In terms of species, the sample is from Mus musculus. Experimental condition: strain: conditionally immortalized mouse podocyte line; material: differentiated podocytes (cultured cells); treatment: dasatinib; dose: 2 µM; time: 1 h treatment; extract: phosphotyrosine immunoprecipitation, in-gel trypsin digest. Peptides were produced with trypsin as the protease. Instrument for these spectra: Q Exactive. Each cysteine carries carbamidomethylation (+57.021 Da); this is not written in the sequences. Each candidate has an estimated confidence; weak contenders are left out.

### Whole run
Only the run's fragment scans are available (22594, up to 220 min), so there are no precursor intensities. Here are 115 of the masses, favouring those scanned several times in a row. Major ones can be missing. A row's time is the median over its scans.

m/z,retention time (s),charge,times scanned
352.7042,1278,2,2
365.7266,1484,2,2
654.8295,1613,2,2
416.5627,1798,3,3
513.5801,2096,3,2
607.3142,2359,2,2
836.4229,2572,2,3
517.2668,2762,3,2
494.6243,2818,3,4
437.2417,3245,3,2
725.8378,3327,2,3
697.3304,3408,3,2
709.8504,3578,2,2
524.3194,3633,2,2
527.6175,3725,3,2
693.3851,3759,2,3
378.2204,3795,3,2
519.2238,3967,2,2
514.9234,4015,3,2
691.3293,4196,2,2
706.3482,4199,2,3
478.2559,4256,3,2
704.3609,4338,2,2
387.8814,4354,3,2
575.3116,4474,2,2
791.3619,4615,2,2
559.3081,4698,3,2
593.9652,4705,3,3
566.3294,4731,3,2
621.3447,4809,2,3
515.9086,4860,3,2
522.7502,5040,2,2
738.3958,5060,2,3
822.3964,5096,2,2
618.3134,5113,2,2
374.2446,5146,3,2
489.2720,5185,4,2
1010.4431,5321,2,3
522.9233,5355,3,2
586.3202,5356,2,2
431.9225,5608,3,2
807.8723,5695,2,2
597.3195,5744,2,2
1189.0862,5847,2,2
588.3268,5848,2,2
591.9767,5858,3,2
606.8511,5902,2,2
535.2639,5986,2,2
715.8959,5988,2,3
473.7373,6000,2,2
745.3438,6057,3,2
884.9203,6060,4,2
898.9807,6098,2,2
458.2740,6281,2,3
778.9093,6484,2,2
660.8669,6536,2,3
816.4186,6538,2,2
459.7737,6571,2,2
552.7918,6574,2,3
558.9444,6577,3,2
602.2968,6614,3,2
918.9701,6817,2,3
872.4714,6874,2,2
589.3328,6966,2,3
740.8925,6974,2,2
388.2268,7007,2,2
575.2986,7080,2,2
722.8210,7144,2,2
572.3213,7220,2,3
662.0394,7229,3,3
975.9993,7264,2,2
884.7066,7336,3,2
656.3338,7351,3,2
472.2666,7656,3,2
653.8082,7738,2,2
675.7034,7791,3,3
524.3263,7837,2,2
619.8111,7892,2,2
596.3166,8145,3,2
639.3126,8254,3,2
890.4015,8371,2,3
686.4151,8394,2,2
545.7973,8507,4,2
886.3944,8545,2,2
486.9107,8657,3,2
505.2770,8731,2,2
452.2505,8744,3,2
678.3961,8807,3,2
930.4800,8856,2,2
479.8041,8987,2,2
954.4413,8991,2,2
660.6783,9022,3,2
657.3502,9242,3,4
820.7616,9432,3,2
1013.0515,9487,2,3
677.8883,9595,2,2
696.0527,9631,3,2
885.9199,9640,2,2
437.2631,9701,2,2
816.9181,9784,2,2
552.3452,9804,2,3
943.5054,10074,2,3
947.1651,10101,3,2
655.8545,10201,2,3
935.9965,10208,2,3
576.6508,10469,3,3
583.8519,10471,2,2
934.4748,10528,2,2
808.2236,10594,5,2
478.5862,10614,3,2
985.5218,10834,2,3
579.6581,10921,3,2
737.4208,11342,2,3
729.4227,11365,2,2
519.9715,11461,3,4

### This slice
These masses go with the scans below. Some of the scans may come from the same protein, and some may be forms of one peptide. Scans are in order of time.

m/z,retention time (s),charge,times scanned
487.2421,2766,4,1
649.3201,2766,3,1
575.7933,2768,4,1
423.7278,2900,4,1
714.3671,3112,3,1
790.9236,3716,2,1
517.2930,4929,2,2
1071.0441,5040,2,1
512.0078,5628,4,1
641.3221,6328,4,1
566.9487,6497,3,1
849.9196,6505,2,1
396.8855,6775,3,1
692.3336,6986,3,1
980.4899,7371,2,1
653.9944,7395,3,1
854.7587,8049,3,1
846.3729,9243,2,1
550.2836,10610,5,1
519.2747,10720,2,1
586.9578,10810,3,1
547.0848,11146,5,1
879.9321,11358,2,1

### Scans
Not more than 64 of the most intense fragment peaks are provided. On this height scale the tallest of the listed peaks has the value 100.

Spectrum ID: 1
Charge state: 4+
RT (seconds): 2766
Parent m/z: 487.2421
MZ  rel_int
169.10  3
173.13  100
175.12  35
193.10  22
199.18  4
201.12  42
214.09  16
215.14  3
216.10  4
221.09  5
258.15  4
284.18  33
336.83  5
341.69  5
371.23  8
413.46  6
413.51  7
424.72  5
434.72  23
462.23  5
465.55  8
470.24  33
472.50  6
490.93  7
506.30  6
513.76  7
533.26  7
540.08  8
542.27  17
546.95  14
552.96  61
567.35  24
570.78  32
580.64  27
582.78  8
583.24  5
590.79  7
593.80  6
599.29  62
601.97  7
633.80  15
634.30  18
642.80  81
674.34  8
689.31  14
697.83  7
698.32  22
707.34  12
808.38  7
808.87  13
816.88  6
Top candidate: SLLGYQSGGGSAGEDHVRR (confidence 99%)
Source protein: Cytochrome P450 20A1 (Cyp20a1, Q8BKE6)
Peak labels: 173.13 a(2), 642.80 y(13)^2+, 599.29 y(12)^2+, 201.12 b(2), 175.12 y(1), 284.18 y(4)^2+, 470.24 y(8)^2+, 570.78 y(11)^2+, 434.72 y(7)^2+, 193.10 internal-GY-CO, 698.32 y(14)-NH3^2+, 634.30 y(13)-H2O^2+ iso1, 542.27 y(10)^2+, 633.80 y(13)-H2O^2+, 371.23 b(4), 513.76 y(9)^2+, 533.26 y(10)-H2O^2+, 697.83 y(14)-H2O^2+, 808.38 b(17)^2+, 816.88 y(16)^2+, 341.69 y(5)^2+, 221.09 internal-GY, 462.23 internal-LGYQ, 216.10 internal-QS

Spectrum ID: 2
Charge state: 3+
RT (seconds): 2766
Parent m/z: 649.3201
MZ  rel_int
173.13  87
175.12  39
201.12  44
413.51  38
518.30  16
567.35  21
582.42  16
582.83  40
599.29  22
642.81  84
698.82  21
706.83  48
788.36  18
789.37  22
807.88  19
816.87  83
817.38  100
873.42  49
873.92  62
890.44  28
Same neutral mass as scan 1, at another charge and at about the same time. Recurring here: scan 1's b(2), y(1), y(12)^2+, y(13)^2+ and y(16)^2+.
Top candidate: SLLGYQSGGGSAGEDHVRR (confidence 90%)
Source protein: Cytochrome P450 20A1 (Cyp20a1, Q8BKE6)
Peak labels: 173.13 a(2), 642.81 y(13)^2+, 816.87 y(16)^2+, 873.92 y(17)^2+ iso1, 873.42 y(17)^2+, 706.83 y(14)^2+, 201.12 b(2), 175.12 y(1), 599.29 y(12)^2+, 789.37 b(8)-NH3, 567.35 y(4), 807.88 y(16)-H2O^2+, 788.36 y(15)^2+

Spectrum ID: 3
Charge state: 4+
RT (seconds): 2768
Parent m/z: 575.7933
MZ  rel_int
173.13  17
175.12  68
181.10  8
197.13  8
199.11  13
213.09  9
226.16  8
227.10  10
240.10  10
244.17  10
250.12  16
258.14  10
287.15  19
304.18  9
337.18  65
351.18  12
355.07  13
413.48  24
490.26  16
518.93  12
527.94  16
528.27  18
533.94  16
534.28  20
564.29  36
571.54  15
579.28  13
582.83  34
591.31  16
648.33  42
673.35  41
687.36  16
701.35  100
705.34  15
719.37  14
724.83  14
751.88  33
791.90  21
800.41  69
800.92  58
Top candidate: FRPYHPEQRPTTAAGTSLDR (confidence 99%)
Source protein: Glypican-4 (Gpc4, P51655)
Peak labels: 701.35 b(5), 800.41 y(15)^2+, 175.12 y(1), 648.33 y(6), 564.29 b(4), 751.88 y(14)^2+, 791.90 y(15)-NH3^2+, 534.28 y(15)^3+ iso1, 287.15 b(2)-NH3, 527.94 b(13)^3+, 591.31 y(5), 490.26 y(4), 687.36 y(13)^2+, 533.94 y(15)^3+, 571.54 prec-NH3^4+, 719.37 y(7), 199.11 internal-PT, 351.18 b(5)^2+, 227.10 internal-PE, 304.18 b(2), 181.10 internal-PT-H2O

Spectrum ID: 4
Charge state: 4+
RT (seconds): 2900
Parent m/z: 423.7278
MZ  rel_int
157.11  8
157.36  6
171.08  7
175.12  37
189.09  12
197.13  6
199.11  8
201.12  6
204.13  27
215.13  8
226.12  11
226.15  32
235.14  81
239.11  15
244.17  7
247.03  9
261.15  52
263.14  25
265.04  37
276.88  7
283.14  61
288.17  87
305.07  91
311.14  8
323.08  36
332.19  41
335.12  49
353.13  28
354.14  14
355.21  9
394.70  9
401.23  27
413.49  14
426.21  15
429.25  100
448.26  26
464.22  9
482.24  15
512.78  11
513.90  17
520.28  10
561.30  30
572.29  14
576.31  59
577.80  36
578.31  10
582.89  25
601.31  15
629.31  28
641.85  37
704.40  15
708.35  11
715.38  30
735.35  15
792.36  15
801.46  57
Top candidate: VYFKDTHPKFPAGGK (confidence 99%)
Source protein: NADH-cytochrome b5 reductase 3 (Cyb5r3, Q9DCN2)
Peak labels: 429.25 y(5), 235.14 a(2), 283.14 internal-YF-CO, 576.31 y(6), 801.46 y(8), 261.15 y(3), 332.19 y(4), 641.85 y(12)^2+, 577.80 y(11)^2+, 226.15 internal-PK, 715.38 y(13)^2+, 204.13 y(2), 401.23 y(8)^2+, 263.14 b(2), 704.40 y(7), 239.11 internal-TH, 354.14 internal-DTH, 226.12 internal-PAG, 520.28 y(10)^2+, 215.13 y(5)^2+, 311.14 internal-YF

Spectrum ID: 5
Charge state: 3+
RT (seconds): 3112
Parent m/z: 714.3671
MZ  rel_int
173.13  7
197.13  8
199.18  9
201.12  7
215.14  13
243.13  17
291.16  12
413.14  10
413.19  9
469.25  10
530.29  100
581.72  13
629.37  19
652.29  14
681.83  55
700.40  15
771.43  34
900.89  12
Top candidate: LSASAAESPVAGGSGGAAAVPAAGSK (confidence 60%) or other (confidence 40%)
Source protein: Inner nuclear membrane protein Man1 (Lemd3, Q9WU40), if the peptide is right
Peak labels: 530.29 y(6), 771.43 y(9), 629.37 y(7), 700.40 y(8), 291.16 y(3), 197.13 internal-PV, 201.12 b(2), 173.13 a(2)

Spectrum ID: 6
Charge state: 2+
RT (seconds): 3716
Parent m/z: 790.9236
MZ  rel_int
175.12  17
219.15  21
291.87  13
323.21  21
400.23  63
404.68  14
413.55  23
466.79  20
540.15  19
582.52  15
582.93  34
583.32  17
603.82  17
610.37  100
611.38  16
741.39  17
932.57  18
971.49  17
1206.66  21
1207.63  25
Top candidate: VFQGCGPPKPLPAGR (confidence 90%)
Source protein: Glypican-4 (Gpc4, P51655)
Peak labels: 610.37 y(6), 400.23 y(4), 1206.66 y(12), 219.15 a(2), 323.21 internal-PPK, 466.79 y(9)^2+, 932.57 y(9), 603.82 y(12)^2+, 175.12 y(1), 741.39 y(14)^2+, 971.49 b(9)

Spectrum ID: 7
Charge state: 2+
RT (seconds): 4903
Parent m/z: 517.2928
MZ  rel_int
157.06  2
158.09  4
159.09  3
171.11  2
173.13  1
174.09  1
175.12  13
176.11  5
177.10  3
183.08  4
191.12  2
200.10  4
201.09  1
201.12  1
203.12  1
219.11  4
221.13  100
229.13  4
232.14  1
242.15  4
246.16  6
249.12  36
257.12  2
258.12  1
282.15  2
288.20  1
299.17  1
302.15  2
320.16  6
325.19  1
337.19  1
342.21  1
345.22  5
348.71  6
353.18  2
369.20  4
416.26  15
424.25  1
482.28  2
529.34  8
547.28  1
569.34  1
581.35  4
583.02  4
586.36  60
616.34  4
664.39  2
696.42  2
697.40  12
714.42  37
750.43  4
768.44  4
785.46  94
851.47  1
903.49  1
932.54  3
Top candidate: TFAQGLAVAR (confidence 99%)
Source protein: Glypican-4 (Gpc4, P51655)
Peak labels: 221.13 a(2), 785.46 y(8), 586.36 y(6), 714.42 y(7), 249.12 b(2), 416.26 y(4), 175.12 y(1), 697.40 y(7)-NH3, 529.34 y(5), 320.16 b(3), 246.16 y(2), 345.22 y(3), 229.13 y(2)-NH3, 242.15 internal-GLA, 768.44 y(8)-NH3, 200.10 internal-AQ, 219.11 internal-FA, 158.09 y(1)-NH3, 302.15 b(3)-H2O, 191.12 internal-FA-CO, 171.11 internal-GL, 257.12 internal-AQG, 569.34 y(6)-NH3

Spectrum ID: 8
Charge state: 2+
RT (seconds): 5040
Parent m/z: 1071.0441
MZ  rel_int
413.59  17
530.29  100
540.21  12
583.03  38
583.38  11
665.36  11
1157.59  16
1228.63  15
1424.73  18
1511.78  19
Top candidate: LSASAAESPVAGGSGGAAAVPAAGSK (confidence 60%) or other (confidence 40%)
Source protein: Inner nuclear membrane protein Man1 (Lemd3, Q9WU40), if the peptide is right
Peak labels: 530.29 y(6), 1511.78 y(19), 1424.73 y(18), 1157.59 y(15), 1228.63 y(16)

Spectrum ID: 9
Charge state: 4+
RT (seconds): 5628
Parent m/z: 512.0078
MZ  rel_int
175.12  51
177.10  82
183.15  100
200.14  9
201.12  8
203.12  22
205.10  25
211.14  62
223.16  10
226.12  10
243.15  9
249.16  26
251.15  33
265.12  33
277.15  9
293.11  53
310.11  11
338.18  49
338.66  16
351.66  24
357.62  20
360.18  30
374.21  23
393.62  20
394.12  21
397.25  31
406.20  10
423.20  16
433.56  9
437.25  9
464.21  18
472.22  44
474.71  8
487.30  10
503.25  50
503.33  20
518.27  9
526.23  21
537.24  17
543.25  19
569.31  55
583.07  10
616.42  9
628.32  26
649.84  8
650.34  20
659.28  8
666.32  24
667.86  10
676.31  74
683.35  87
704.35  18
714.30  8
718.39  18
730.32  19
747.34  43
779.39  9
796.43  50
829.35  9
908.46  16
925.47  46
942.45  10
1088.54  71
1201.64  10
Top candidate: GFNKNDAPLYEINGDHLK (confidence 99%)
Source protein: Glypican-4 (Gpc4, P51655)
Peak labels: 683.35 y(6), 177.10 a(2), 676.31 b(6), 1088.54 y(9), 569.31 y(5), 796.43 y(7), 503.25 internal-PLYE, 925.47 y(8), 472.22 internal-NKND, 747.34 b(7), 397.25 y(3), 205.10 b(2), 666.32 y(6)-NH3, 374.21 internal-PLY, 730.32 b(7)-NH3, 908.46 y(8)-NH3, 338.66 b(6)^2+, 423.20 internal-GDHL, 310.11 internal-GDH, 406.20 internal-LYE, 433.56 y(11)^3+, 659.28 b(6)-NH3, 649.84 y(11)^2+

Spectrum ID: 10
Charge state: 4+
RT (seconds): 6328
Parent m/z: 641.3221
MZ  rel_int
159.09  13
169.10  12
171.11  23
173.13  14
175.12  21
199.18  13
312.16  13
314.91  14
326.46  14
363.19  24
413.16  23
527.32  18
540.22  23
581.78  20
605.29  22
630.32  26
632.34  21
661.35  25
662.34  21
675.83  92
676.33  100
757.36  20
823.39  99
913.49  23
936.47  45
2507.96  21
Top candidate: AVLKDPNDHTVCYLLFANQSEK (confidence 90%)
Source protein: NADH-cytochrome b5 reductase 3 (Cyb5r3, Q9DCN2)
Peak labels: 676.33 y(6), 823.39 y(7), 675.83 b(12)^2+, 936.47 y(8), 363.19 y(3), 171.11 b(2), 605.29 y(5), 757.36 b(13)^2+, 527.32 b(5)

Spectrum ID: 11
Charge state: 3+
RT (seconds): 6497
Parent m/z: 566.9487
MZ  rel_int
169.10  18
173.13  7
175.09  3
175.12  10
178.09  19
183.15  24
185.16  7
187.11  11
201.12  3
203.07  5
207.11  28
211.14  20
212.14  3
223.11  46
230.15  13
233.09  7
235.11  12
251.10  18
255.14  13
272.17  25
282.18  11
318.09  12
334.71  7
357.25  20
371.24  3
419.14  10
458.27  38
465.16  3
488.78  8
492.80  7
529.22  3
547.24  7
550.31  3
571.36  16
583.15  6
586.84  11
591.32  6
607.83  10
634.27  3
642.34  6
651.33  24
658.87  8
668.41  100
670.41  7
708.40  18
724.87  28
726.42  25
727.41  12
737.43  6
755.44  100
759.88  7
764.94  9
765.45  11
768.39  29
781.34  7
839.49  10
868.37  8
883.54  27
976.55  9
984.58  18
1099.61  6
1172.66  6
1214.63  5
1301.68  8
Top candidate: YSFSDDTKSPLSVPR (confidence 99%)
Source protein: Sorbin and SH3 domain-containing protein 1 (Sorbs1, Q62417)
Peak labels: 668.41 y(6), 755.44 y(7), 223.11 a(2), 458.27 y(4), 768.39 y(14)^2+, 207.11 internal-SF-CO, 724.87 y(13)^2+, 883.54 y(8), 272.17 y(2), 651.33 y(12)^2+, 183.15 internal-PL-CO, 211.14 internal-PL, 251.10 b(2), 984.58 y(9), 571.36 y(5), 230.15 internal-TK, 255.14 y(2)-NH3, 318.09 internal-SDD, 235.11 internal-SF, 187.11 internal-SV, 175.12 y(1), 419.14 internal-SDDT, 607.83 y(11)^2+, 1301.68 y(12), 173.13 internal-LS-CO, 233.09 b(2)-H2O, 334.71 y(6)^2+, 492.80 y(9)^2+, 759.88 y(14)-NH3^2+, 642.34 y(12)-H2O^2+, 1099.61 y(10), 737.43 y(7)-H2O, 203.07 internal-SD, 1214.63 y(11), 371.24 y(3), 465.16 internal-FSDD, 212.14 internal-TK-H2O, 201.12 internal-LS, 550.31 y(10)^2+
Another precursor seems to contribute: APLVGSPVHLGPSQPLK (3+, m/z 566.33): 169.10 b(2), 282.18 b(3), 357.25 y(3), 726.42 y(7), 839.49 y(8), 976.55 y(9)

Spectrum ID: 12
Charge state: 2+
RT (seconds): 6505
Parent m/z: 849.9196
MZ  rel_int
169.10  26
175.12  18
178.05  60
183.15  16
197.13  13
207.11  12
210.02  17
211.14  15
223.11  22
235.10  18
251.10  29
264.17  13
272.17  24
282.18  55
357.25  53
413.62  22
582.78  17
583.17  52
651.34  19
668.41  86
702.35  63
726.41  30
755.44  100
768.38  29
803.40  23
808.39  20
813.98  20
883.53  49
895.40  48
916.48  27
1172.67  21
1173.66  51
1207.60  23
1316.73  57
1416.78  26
Same neutral mass as scan 11, in a different charge state and at about the same time. Shared peaks include scan 11's b(2), y(1), y(2), y(6), y(7), y(8), y(12)^2+ and y(14)^2+.
Top candidate: YSFSDDTKSPLSVPR (confidence 99%)
Source protein: Sorbin and SH3 domain-containing protein 1 (Sorbs1, Q62417)
Peak labels: 755.44 y(7), 668.41 y(6), 883.53 y(8), 768.38 y(14)^2+, 251.10 b(2), 272.17 y(2), 223.11 a(2), 651.34 y(12)^2+, 175.12 y(1)
Another precursor seems to contribute: APLVGSPVHLGPSQPLK (2+, m/z 848.99): 169.10 b(2), 282.18 b(3), 357.25 y(3), 726.41 y(7), 1172.67 y(11), 1316.73 y(13)

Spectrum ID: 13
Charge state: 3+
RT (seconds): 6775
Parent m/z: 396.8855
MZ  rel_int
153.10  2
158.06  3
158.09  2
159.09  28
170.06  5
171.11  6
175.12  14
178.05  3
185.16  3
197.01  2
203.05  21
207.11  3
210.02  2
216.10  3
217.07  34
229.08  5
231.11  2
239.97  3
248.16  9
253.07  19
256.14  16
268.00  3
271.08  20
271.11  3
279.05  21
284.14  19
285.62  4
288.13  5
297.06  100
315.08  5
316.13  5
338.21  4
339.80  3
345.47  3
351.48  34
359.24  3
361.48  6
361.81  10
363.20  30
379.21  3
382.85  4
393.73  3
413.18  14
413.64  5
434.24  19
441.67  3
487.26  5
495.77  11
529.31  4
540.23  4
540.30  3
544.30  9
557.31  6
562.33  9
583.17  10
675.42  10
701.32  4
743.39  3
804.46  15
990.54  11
Top candidate: TPWELKWTK (confidence 99%)
Source protein: ATP synthase F(0) complex subunit 8 (Mtatp8, P03930)
Peak labels: 363.20 y(8)^3+, 159.09 Imm-W, 434.24 y(3), 804.46 y(6), 413.18 internal-PWE, 990.54 y(7), 495.77 y(7)^2+, 675.42 y(5), 544.30 y(8)^2+, 562.33 y(4), 248.16 y(2), 557.31 internal-WELK, 171.11 a(2), 487.26 y(7)-NH3^2+, 338.21 y(5)^2+, 529.31 internal-LKWT, 393.73 y(6)-H2O^2+

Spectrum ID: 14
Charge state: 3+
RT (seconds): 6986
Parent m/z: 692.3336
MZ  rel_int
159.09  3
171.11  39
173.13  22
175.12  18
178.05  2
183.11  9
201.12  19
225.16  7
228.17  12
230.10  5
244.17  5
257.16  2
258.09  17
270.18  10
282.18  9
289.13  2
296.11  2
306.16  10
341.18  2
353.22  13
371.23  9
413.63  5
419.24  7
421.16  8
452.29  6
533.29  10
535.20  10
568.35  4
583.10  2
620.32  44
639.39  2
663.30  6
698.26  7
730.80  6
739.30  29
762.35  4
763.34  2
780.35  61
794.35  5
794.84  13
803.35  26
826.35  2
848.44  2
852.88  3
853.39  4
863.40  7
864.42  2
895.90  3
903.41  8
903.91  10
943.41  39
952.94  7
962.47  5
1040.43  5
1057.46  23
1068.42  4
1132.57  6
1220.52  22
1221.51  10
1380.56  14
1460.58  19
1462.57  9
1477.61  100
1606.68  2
Top candidate: GLVTVKPCYNYCSNIMR (confidence 99%)
Source protein: Glypican-4 (Gpc4, P51655)
Peak labels: 1477.61 y(11), 780.35 y(6), 620.32 y(5), 171.11 b(2), 943.41 y(7), 739.30 y(11)^2+, 803.35 y(12)^2+, 1057.46 y(8), 1220.52 y(9), 173.13 internal-VT-CO, 201.12 internal-VT, 1460.58 y(11)-NH3, 175.12 y(1), 258.09 internal-PC, 1380.56 y(10), 794.84 y(12)-NH3^2+, 353.22 b(4)-H2O, 228.17 internal-VK, 306.16 y(2), 270.18 b(3), 903.91 y(14)^2+ iso1, 533.29 y(4), 535.20 internal-PCYN, 371.23 b(4), 183.11 internal-VT-H2O, 903.41 y(14)^2+, 421.16 internal-PCY, 952.94 y(15)^2+, 419.24 y(3), 698.26 internal-PCYNY, 730.80 y(11)-NH3^2+, 452.29 b(5)-H2O, 1132.57 b(10), 794.35 y(12)-H2O^2+, 230.10 internal-PC-CO, 1040.43 y(8)-NH3, 853.39 y(13)^2+ iso1, 852.88 y(13)^2+, 289.13 y(2)-NH3, 763.34 b(13)-NH3^2+

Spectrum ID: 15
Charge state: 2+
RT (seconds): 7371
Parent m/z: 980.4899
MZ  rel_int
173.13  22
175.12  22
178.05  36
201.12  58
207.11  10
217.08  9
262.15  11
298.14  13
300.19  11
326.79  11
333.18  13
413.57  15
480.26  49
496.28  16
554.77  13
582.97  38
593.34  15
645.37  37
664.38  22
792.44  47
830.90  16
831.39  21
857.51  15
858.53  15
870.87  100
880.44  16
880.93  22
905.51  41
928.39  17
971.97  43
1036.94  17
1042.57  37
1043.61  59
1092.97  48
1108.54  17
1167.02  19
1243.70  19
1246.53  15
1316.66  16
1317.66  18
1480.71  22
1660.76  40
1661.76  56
Top candidate: TVVSEQCNHLQAIFASR (confidence 99%)
Source protein: Glypican-4 (Gpc4, P51655)
Peak labels: 201.12 b(2), 1661.76 y(14) iso1, 480.26 y(4), 792.44 y(7), 971.97 prec-NH3^2+, 905.51 y(8), 1660.76 y(14), 1042.57 y(9), 1480.71 b(13), 664.38 y(6), 173.13 a(2), 175.12 y(1), 831.39 y(14)^2+ iso1, 1317.66 y(11) iso1, 830.90 y(14)^2+, 880.44 y(15)^2+, 1316.66 y(11), 593.34 y(5), 333.18 y(3), 300.19 b(3), 262.15 y(2), 217.08 internal-SE

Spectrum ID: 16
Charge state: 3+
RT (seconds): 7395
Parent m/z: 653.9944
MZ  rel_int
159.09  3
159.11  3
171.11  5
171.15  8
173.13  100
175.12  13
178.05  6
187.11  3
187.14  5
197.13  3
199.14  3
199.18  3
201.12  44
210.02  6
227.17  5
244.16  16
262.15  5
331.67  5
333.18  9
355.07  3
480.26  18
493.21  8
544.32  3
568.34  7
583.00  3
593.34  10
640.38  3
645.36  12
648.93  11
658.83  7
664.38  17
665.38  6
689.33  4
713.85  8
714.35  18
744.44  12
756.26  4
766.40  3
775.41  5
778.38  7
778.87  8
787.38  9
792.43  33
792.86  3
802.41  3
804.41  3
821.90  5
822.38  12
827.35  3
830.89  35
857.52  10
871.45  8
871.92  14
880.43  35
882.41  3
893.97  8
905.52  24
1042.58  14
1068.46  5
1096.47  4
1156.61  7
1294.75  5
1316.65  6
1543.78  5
Same neutral mass as scan 15, in a different charge state and at about the same time. Recurring here: scan 15's y(5), y(6), y(7), y(8), y(9), y(11), y(14)^2+ and y(15)^2+.
Top candidate: TVVSEQCNHLQAIFASR (confidence 99%)
Source protein: Glypican-4 (Gpc4, P51655)
Peak labels: 173.13 a(2), 201.12 b(2), 830.89 y(14)^2+, 880.43 y(15)^2+, 792.43 y(7), 905.52 y(8), 480.26 y(4), 714.35 y(12)-NH3^2+, 664.38 y(6), 871.92 y(15)-NH3^2+, 1042.58 y(9), 175.12 y(1), 822.38 y(14)-NH3^2+, 593.34 y(5), 787.38 y(13)^2+, 333.18 y(3), 713.85 y(12)-H2O^2+, 171.15 internal-VV-CO, 778.87 y(13)-NH3^2+, 658.83 y(11)^2+, 778.38 y(13)-H2O^2+, 1156.61 y(10), 1316.65 y(11), 775.41 y(7)-NH3, 262.15 y(2), 821.90 y(14)-H2O^2+, 187.11 internal-VS, 199.14 internal-VV, 159.11 internal-VS-CO

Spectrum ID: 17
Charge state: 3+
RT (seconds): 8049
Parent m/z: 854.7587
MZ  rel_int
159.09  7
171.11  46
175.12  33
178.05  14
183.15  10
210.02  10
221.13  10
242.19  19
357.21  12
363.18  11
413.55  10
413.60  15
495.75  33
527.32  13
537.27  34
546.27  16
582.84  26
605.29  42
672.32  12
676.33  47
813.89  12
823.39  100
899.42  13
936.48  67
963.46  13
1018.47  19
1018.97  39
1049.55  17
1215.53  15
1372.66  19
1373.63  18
Same neutral mass as scan 10, in a different charge state, but 29 min later. The peaks in common include that scan's b(2), b(5), y(3), y(5), y(6), y(7) and y(8).
Top candidate: AVLKDPNDHTVCYLLFANQSEK (confidence 99%)
Source protein: NADH-cytochrome b5 reductase 3 (Cyb5r3, Q9DCN2)
Peak labels: 823.39 y(7), 936.48 y(8), 676.33 y(6), 171.11 b(2), 605.29 y(5), 1018.97 y(17)^2+ iso1, 537.27 b(10)-H2O^2+, 495.75 b(9)^2+, 1018.47 y(17)^2+, 1372.66 y(11), 242.19 internal-LK, 1049.55 y(9), 546.27 b(10)^2+, 527.32 b(5), 813.89 b(14)^2+, 357.21 internal-LKD, 363.18 y(3)

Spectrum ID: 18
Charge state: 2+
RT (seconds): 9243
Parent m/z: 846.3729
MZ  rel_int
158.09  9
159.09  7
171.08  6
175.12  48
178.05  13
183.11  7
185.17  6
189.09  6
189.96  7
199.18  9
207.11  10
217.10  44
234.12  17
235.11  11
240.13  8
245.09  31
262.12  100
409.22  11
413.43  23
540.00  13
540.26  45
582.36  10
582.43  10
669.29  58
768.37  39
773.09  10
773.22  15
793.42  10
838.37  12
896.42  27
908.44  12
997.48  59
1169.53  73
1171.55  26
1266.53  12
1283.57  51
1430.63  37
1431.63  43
Top candidate: FNFNGDTQVEMSFR (confidence 90%)
Source protein: Sorbin and SH3 domain-containing protein 1 (Sorbs1, Q62417)
Peak labels: 262.12 b(2), 1169.53 y(10), 997.48 y(8), 669.29 y(5), 1283.57 y(11), 175.12 y(1), 540.26 y(4), 217.10 internal-SF-H2O, 1431.63 y(12) iso1, 768.37 y(6), 1430.63 y(12), 245.09 b(2)-NH3, 896.42 y(7), 234.12 a(2), 409.22 y(3), 235.11 internal-SF, 207.11 internal-SF-CO, 158.09 y(1)-NH3

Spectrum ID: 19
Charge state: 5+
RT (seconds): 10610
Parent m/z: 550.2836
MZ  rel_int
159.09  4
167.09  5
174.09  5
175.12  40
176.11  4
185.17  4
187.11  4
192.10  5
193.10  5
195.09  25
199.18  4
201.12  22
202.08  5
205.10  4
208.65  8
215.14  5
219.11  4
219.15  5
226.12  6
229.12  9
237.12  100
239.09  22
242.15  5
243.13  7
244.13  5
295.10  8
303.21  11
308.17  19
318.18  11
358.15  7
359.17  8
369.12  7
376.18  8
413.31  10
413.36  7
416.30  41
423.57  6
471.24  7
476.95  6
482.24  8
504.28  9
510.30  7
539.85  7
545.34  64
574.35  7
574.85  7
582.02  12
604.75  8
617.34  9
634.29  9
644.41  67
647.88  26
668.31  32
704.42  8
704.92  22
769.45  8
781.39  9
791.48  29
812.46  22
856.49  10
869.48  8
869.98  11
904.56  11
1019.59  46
Top candidate: TYGHLYM(+15.99)QNSELFKDLFVELKR (confidence 99%)
Source protein: Glypican-4 (Gpc4, P51655)
Peak labels: 237.12 a(2), 644.41 y(5), 545.34 y(4), 1019.59 y(8), 416.30 y(3), 175.12 y(1), 791.48 y(6), 647.88 y(10)^2+, 195.09 internal-GH, 201.12 internal-DL-CO, 812.46 y(13)^2+, 308.17 internal-GHL, 904.56 y(7), 303.21 y(2), 869.98 y(14)^2+ iso1, 504.28 internal-LFKD, 229.12 internal-DL, 359.17 b(6)-H2O^2+, 869.48 y(14)^2+, 704.42 y(11)^2+, 208.65 y(3)^2+, 358.15 internal-YGH, 510.30 y(8)^2+, 471.24 internal-YGHL, 243.13 internal-EL, 574.85 y(9)^2+ iso1, 574.35 y(9)^2+, 215.14 internal-EL-CO, 167.09 internal-GH-CO, 244.13 internal-KD

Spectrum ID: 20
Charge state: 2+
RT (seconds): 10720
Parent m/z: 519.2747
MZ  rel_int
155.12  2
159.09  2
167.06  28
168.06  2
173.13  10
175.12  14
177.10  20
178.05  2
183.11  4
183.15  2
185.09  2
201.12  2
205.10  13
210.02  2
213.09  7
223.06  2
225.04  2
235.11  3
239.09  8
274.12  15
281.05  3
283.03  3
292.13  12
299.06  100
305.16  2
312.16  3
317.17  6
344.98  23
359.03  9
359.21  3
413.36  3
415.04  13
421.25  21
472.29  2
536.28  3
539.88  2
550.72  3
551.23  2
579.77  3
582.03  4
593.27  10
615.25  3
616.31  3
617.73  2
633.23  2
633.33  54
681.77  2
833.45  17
Top candidate: GFTVIVDMR (confidence 70%) or other (confidence 30%)
Source protein: Triple functional domain protein (Trio, Q0KL02), if the peptide is right
Peak labels: 633.33 y(5), 177.10 a(2), 833.45 y(7), 175.12 y(1), 205.10 b(2), 317.17 y(5)^2+, 616.31 y(5)-NH3

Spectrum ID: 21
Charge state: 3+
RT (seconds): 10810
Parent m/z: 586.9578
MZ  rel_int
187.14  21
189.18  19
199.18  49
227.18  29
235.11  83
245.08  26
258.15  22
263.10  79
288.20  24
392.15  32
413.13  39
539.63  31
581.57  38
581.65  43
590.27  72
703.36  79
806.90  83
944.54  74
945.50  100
Top candidate: FDEFFKELLENAEK (confidence 90%)
Source protein: Glypican-4 (Gpc4, P51655)
Peak labels: 945.50 y(8), 235.11 a(2), 703.36 y(6), 263.10 b(2), 590.27 y(5), 199.18 internal-LL-CO, 392.15 b(3), 227.18 internal-LL, 245.08 internal-DE, 258.15 y(2)-H2O

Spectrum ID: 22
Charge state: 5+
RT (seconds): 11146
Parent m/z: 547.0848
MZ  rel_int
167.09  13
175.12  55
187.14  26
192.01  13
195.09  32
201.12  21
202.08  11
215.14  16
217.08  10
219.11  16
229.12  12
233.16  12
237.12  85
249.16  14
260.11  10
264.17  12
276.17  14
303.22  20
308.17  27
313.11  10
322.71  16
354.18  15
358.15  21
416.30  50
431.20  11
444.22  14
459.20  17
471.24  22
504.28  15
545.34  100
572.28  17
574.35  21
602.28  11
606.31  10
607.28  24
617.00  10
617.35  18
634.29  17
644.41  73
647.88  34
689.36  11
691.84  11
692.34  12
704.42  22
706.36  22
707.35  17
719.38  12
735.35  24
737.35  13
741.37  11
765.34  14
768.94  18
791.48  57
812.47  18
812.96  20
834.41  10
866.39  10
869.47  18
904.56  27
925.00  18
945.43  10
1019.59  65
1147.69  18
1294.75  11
Against scan 19, the neutral mass is about 15.99 Da lighter. The peaks in common include that scan's y(6), y(7), y(8), y(9)^2+, y(10)^2+, y(11)^2+, y(13)^2+ and y(14)^2+.
Top candidate: TYGHLYMQNSELFKDLFVELKR (confidence 99%)
Source protein: Glypican-4 (Gpc4, P51655)
Peak labels: 545.34 y(4), 237.12 a(2), 644.41 y(5), 1019.59 y(8), 791.48 y(6), 175.12 y(1), 416.30 y(3), 647.88 y(10)^2+, 195.09 internal-GH, 904.56 y(7), 308.17 internal-GHL, 735.35 b(6), 704.42 y(11)^2+, 471.24 internal-YGHL, 201.12 internal-DL-CO, 574.35 y(9)^2+, 358.15 internal-YGH, 303.22 y(2), 812.47 y(13)^2+, 925.00 y(15)-NH3^2+, 869.47 y(14)^2+, 1147.69 y(9), 768.94 y(12)^2+, 707.35 a(6), 572.28 b(5), 459.20 b(4), 322.71 y(5)^2+, 504.28 internal-LFKD, 276.17 internal-FK, 167.09 internal-GH-CO, 229.12 internal-DL, 264.17 y(4)-H2O^2+, 202.08 internal-NS, 431.20 a(4), 1294.75 y(10), 866.39 b(7), 217.08 internal-SE, 260.11 internal-MQ

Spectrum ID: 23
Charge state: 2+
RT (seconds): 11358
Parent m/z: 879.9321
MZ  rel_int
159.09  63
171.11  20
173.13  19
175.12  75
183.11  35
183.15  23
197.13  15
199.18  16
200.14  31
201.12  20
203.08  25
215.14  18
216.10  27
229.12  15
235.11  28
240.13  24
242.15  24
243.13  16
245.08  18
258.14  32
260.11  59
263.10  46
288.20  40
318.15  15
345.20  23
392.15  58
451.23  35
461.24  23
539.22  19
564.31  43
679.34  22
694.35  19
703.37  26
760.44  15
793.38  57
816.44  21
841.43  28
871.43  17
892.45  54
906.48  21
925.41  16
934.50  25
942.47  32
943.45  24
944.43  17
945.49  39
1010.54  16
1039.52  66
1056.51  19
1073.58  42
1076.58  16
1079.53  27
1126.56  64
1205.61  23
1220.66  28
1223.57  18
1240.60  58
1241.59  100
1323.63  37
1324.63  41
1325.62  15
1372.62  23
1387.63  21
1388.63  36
The same neutral mass as scan 21, at another charge, but 9 min later. The peaks in common include that scan's b(2), b(3), y(6) and y(8).
Top candidate: FDEFFKELLENAEK (confidence 99%)
Source protein: Glypican-4 (Gpc4, P51655)
Peak labels: 392.15 b(3), 263.10 b(2), 1073.58 y(9), 945.49 y(8), 258.14 y(2)-H2O, 1220.66 y(10), 235.11 a(2), 703.37 y(6), 461.24 y(4), 816.44 y(7), 539.22 b(4), 1056.51 b(8), 871.43 prec-NH3^2+, 925.41 b(7)-H2O

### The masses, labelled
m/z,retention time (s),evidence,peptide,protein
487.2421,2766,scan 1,SLLGYQSGGGSAGEDHVRR,Cyp20a1
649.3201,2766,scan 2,SLLGYQSGGGSAGEDHVRR,Cyp20a1
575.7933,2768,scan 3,FRPYHPEQRPTTAAGTSLDR,Gpc4
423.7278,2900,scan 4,VYFKDTHPKFPAGGK,Cyb5r3
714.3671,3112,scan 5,LSASAAESPVAGGSGGAAAVPAAGSK (uncertain),"Lemd3, if the peptide is right"
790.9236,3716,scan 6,VFQGCGPPKPLPAGR,Gpc4
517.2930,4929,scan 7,TFAQGLAVAR,Gpc4
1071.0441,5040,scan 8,LSASAAESPVAGGSGGAAAVPAAGSK (uncertain),"Lemd3, if the peptide is right"
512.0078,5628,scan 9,GFNKNDAPLYEINGDHLK,Gpc4
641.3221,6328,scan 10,AVLKDPNDHTVCYLLFANQSEK,Cyb5r3
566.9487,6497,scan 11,YSFSDDTKSPLSVPR,Sorbs1
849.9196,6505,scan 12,YSFSDDTKSPLSVPR,Sorbs1
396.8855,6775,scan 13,TPWELKWTK,Mtatp8
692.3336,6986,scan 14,GLVTVKPCYNYCSNIMR,Gpc4
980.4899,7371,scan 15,TVVSEQCNHLQAIFASR,Gpc4
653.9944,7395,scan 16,TVVSEQCNHLQAIFASR,Gpc4
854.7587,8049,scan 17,AVLKDPNDHTVCYLLFANQSEK,Cyb5r3
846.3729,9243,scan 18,FNFNGDTQVEMSFR,Sorbs1
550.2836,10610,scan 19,TYGHLYM(+15.99)QNSELFKDLFVELKR,Gpc4
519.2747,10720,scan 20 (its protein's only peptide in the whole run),GFTVIVDMR (uncertain),"Trio, if the peptide is right (rests on one peptide)"
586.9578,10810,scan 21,FDEFFKELLENAEK,Gpc4
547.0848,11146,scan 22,TYGHLYMQNSELFKDLFVELKR,Gpc4
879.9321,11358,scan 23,FDEFFKELLENAEK,Gpc4

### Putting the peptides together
- Scans 3, 6, 7, 9, 14, 15, 16, 19, 21, 22 and 23: 8 peptides of Glypican-4 (Gpc4, P51655). These scans cover residues 41-58, 85-101, 105-118, 127-148, 220-229, 259-275, 337-351 and 365-384 of its 557 residues.
- Scans 4, 10 and 17: 2 peptides of NADH-cytochrome b5 reductase 3 (Cyb5r3, Q9DCN2). These scans cover residues 112-126 and 193-214 of its 301 residues.
- Scans 11, 12 and 18: 2 peptides of Sorbin and SH3 domain-containing protein 1 (Sorbs1, Q62417). These scans cover residues 253-267 and 1132-1145 of its 1290 residues.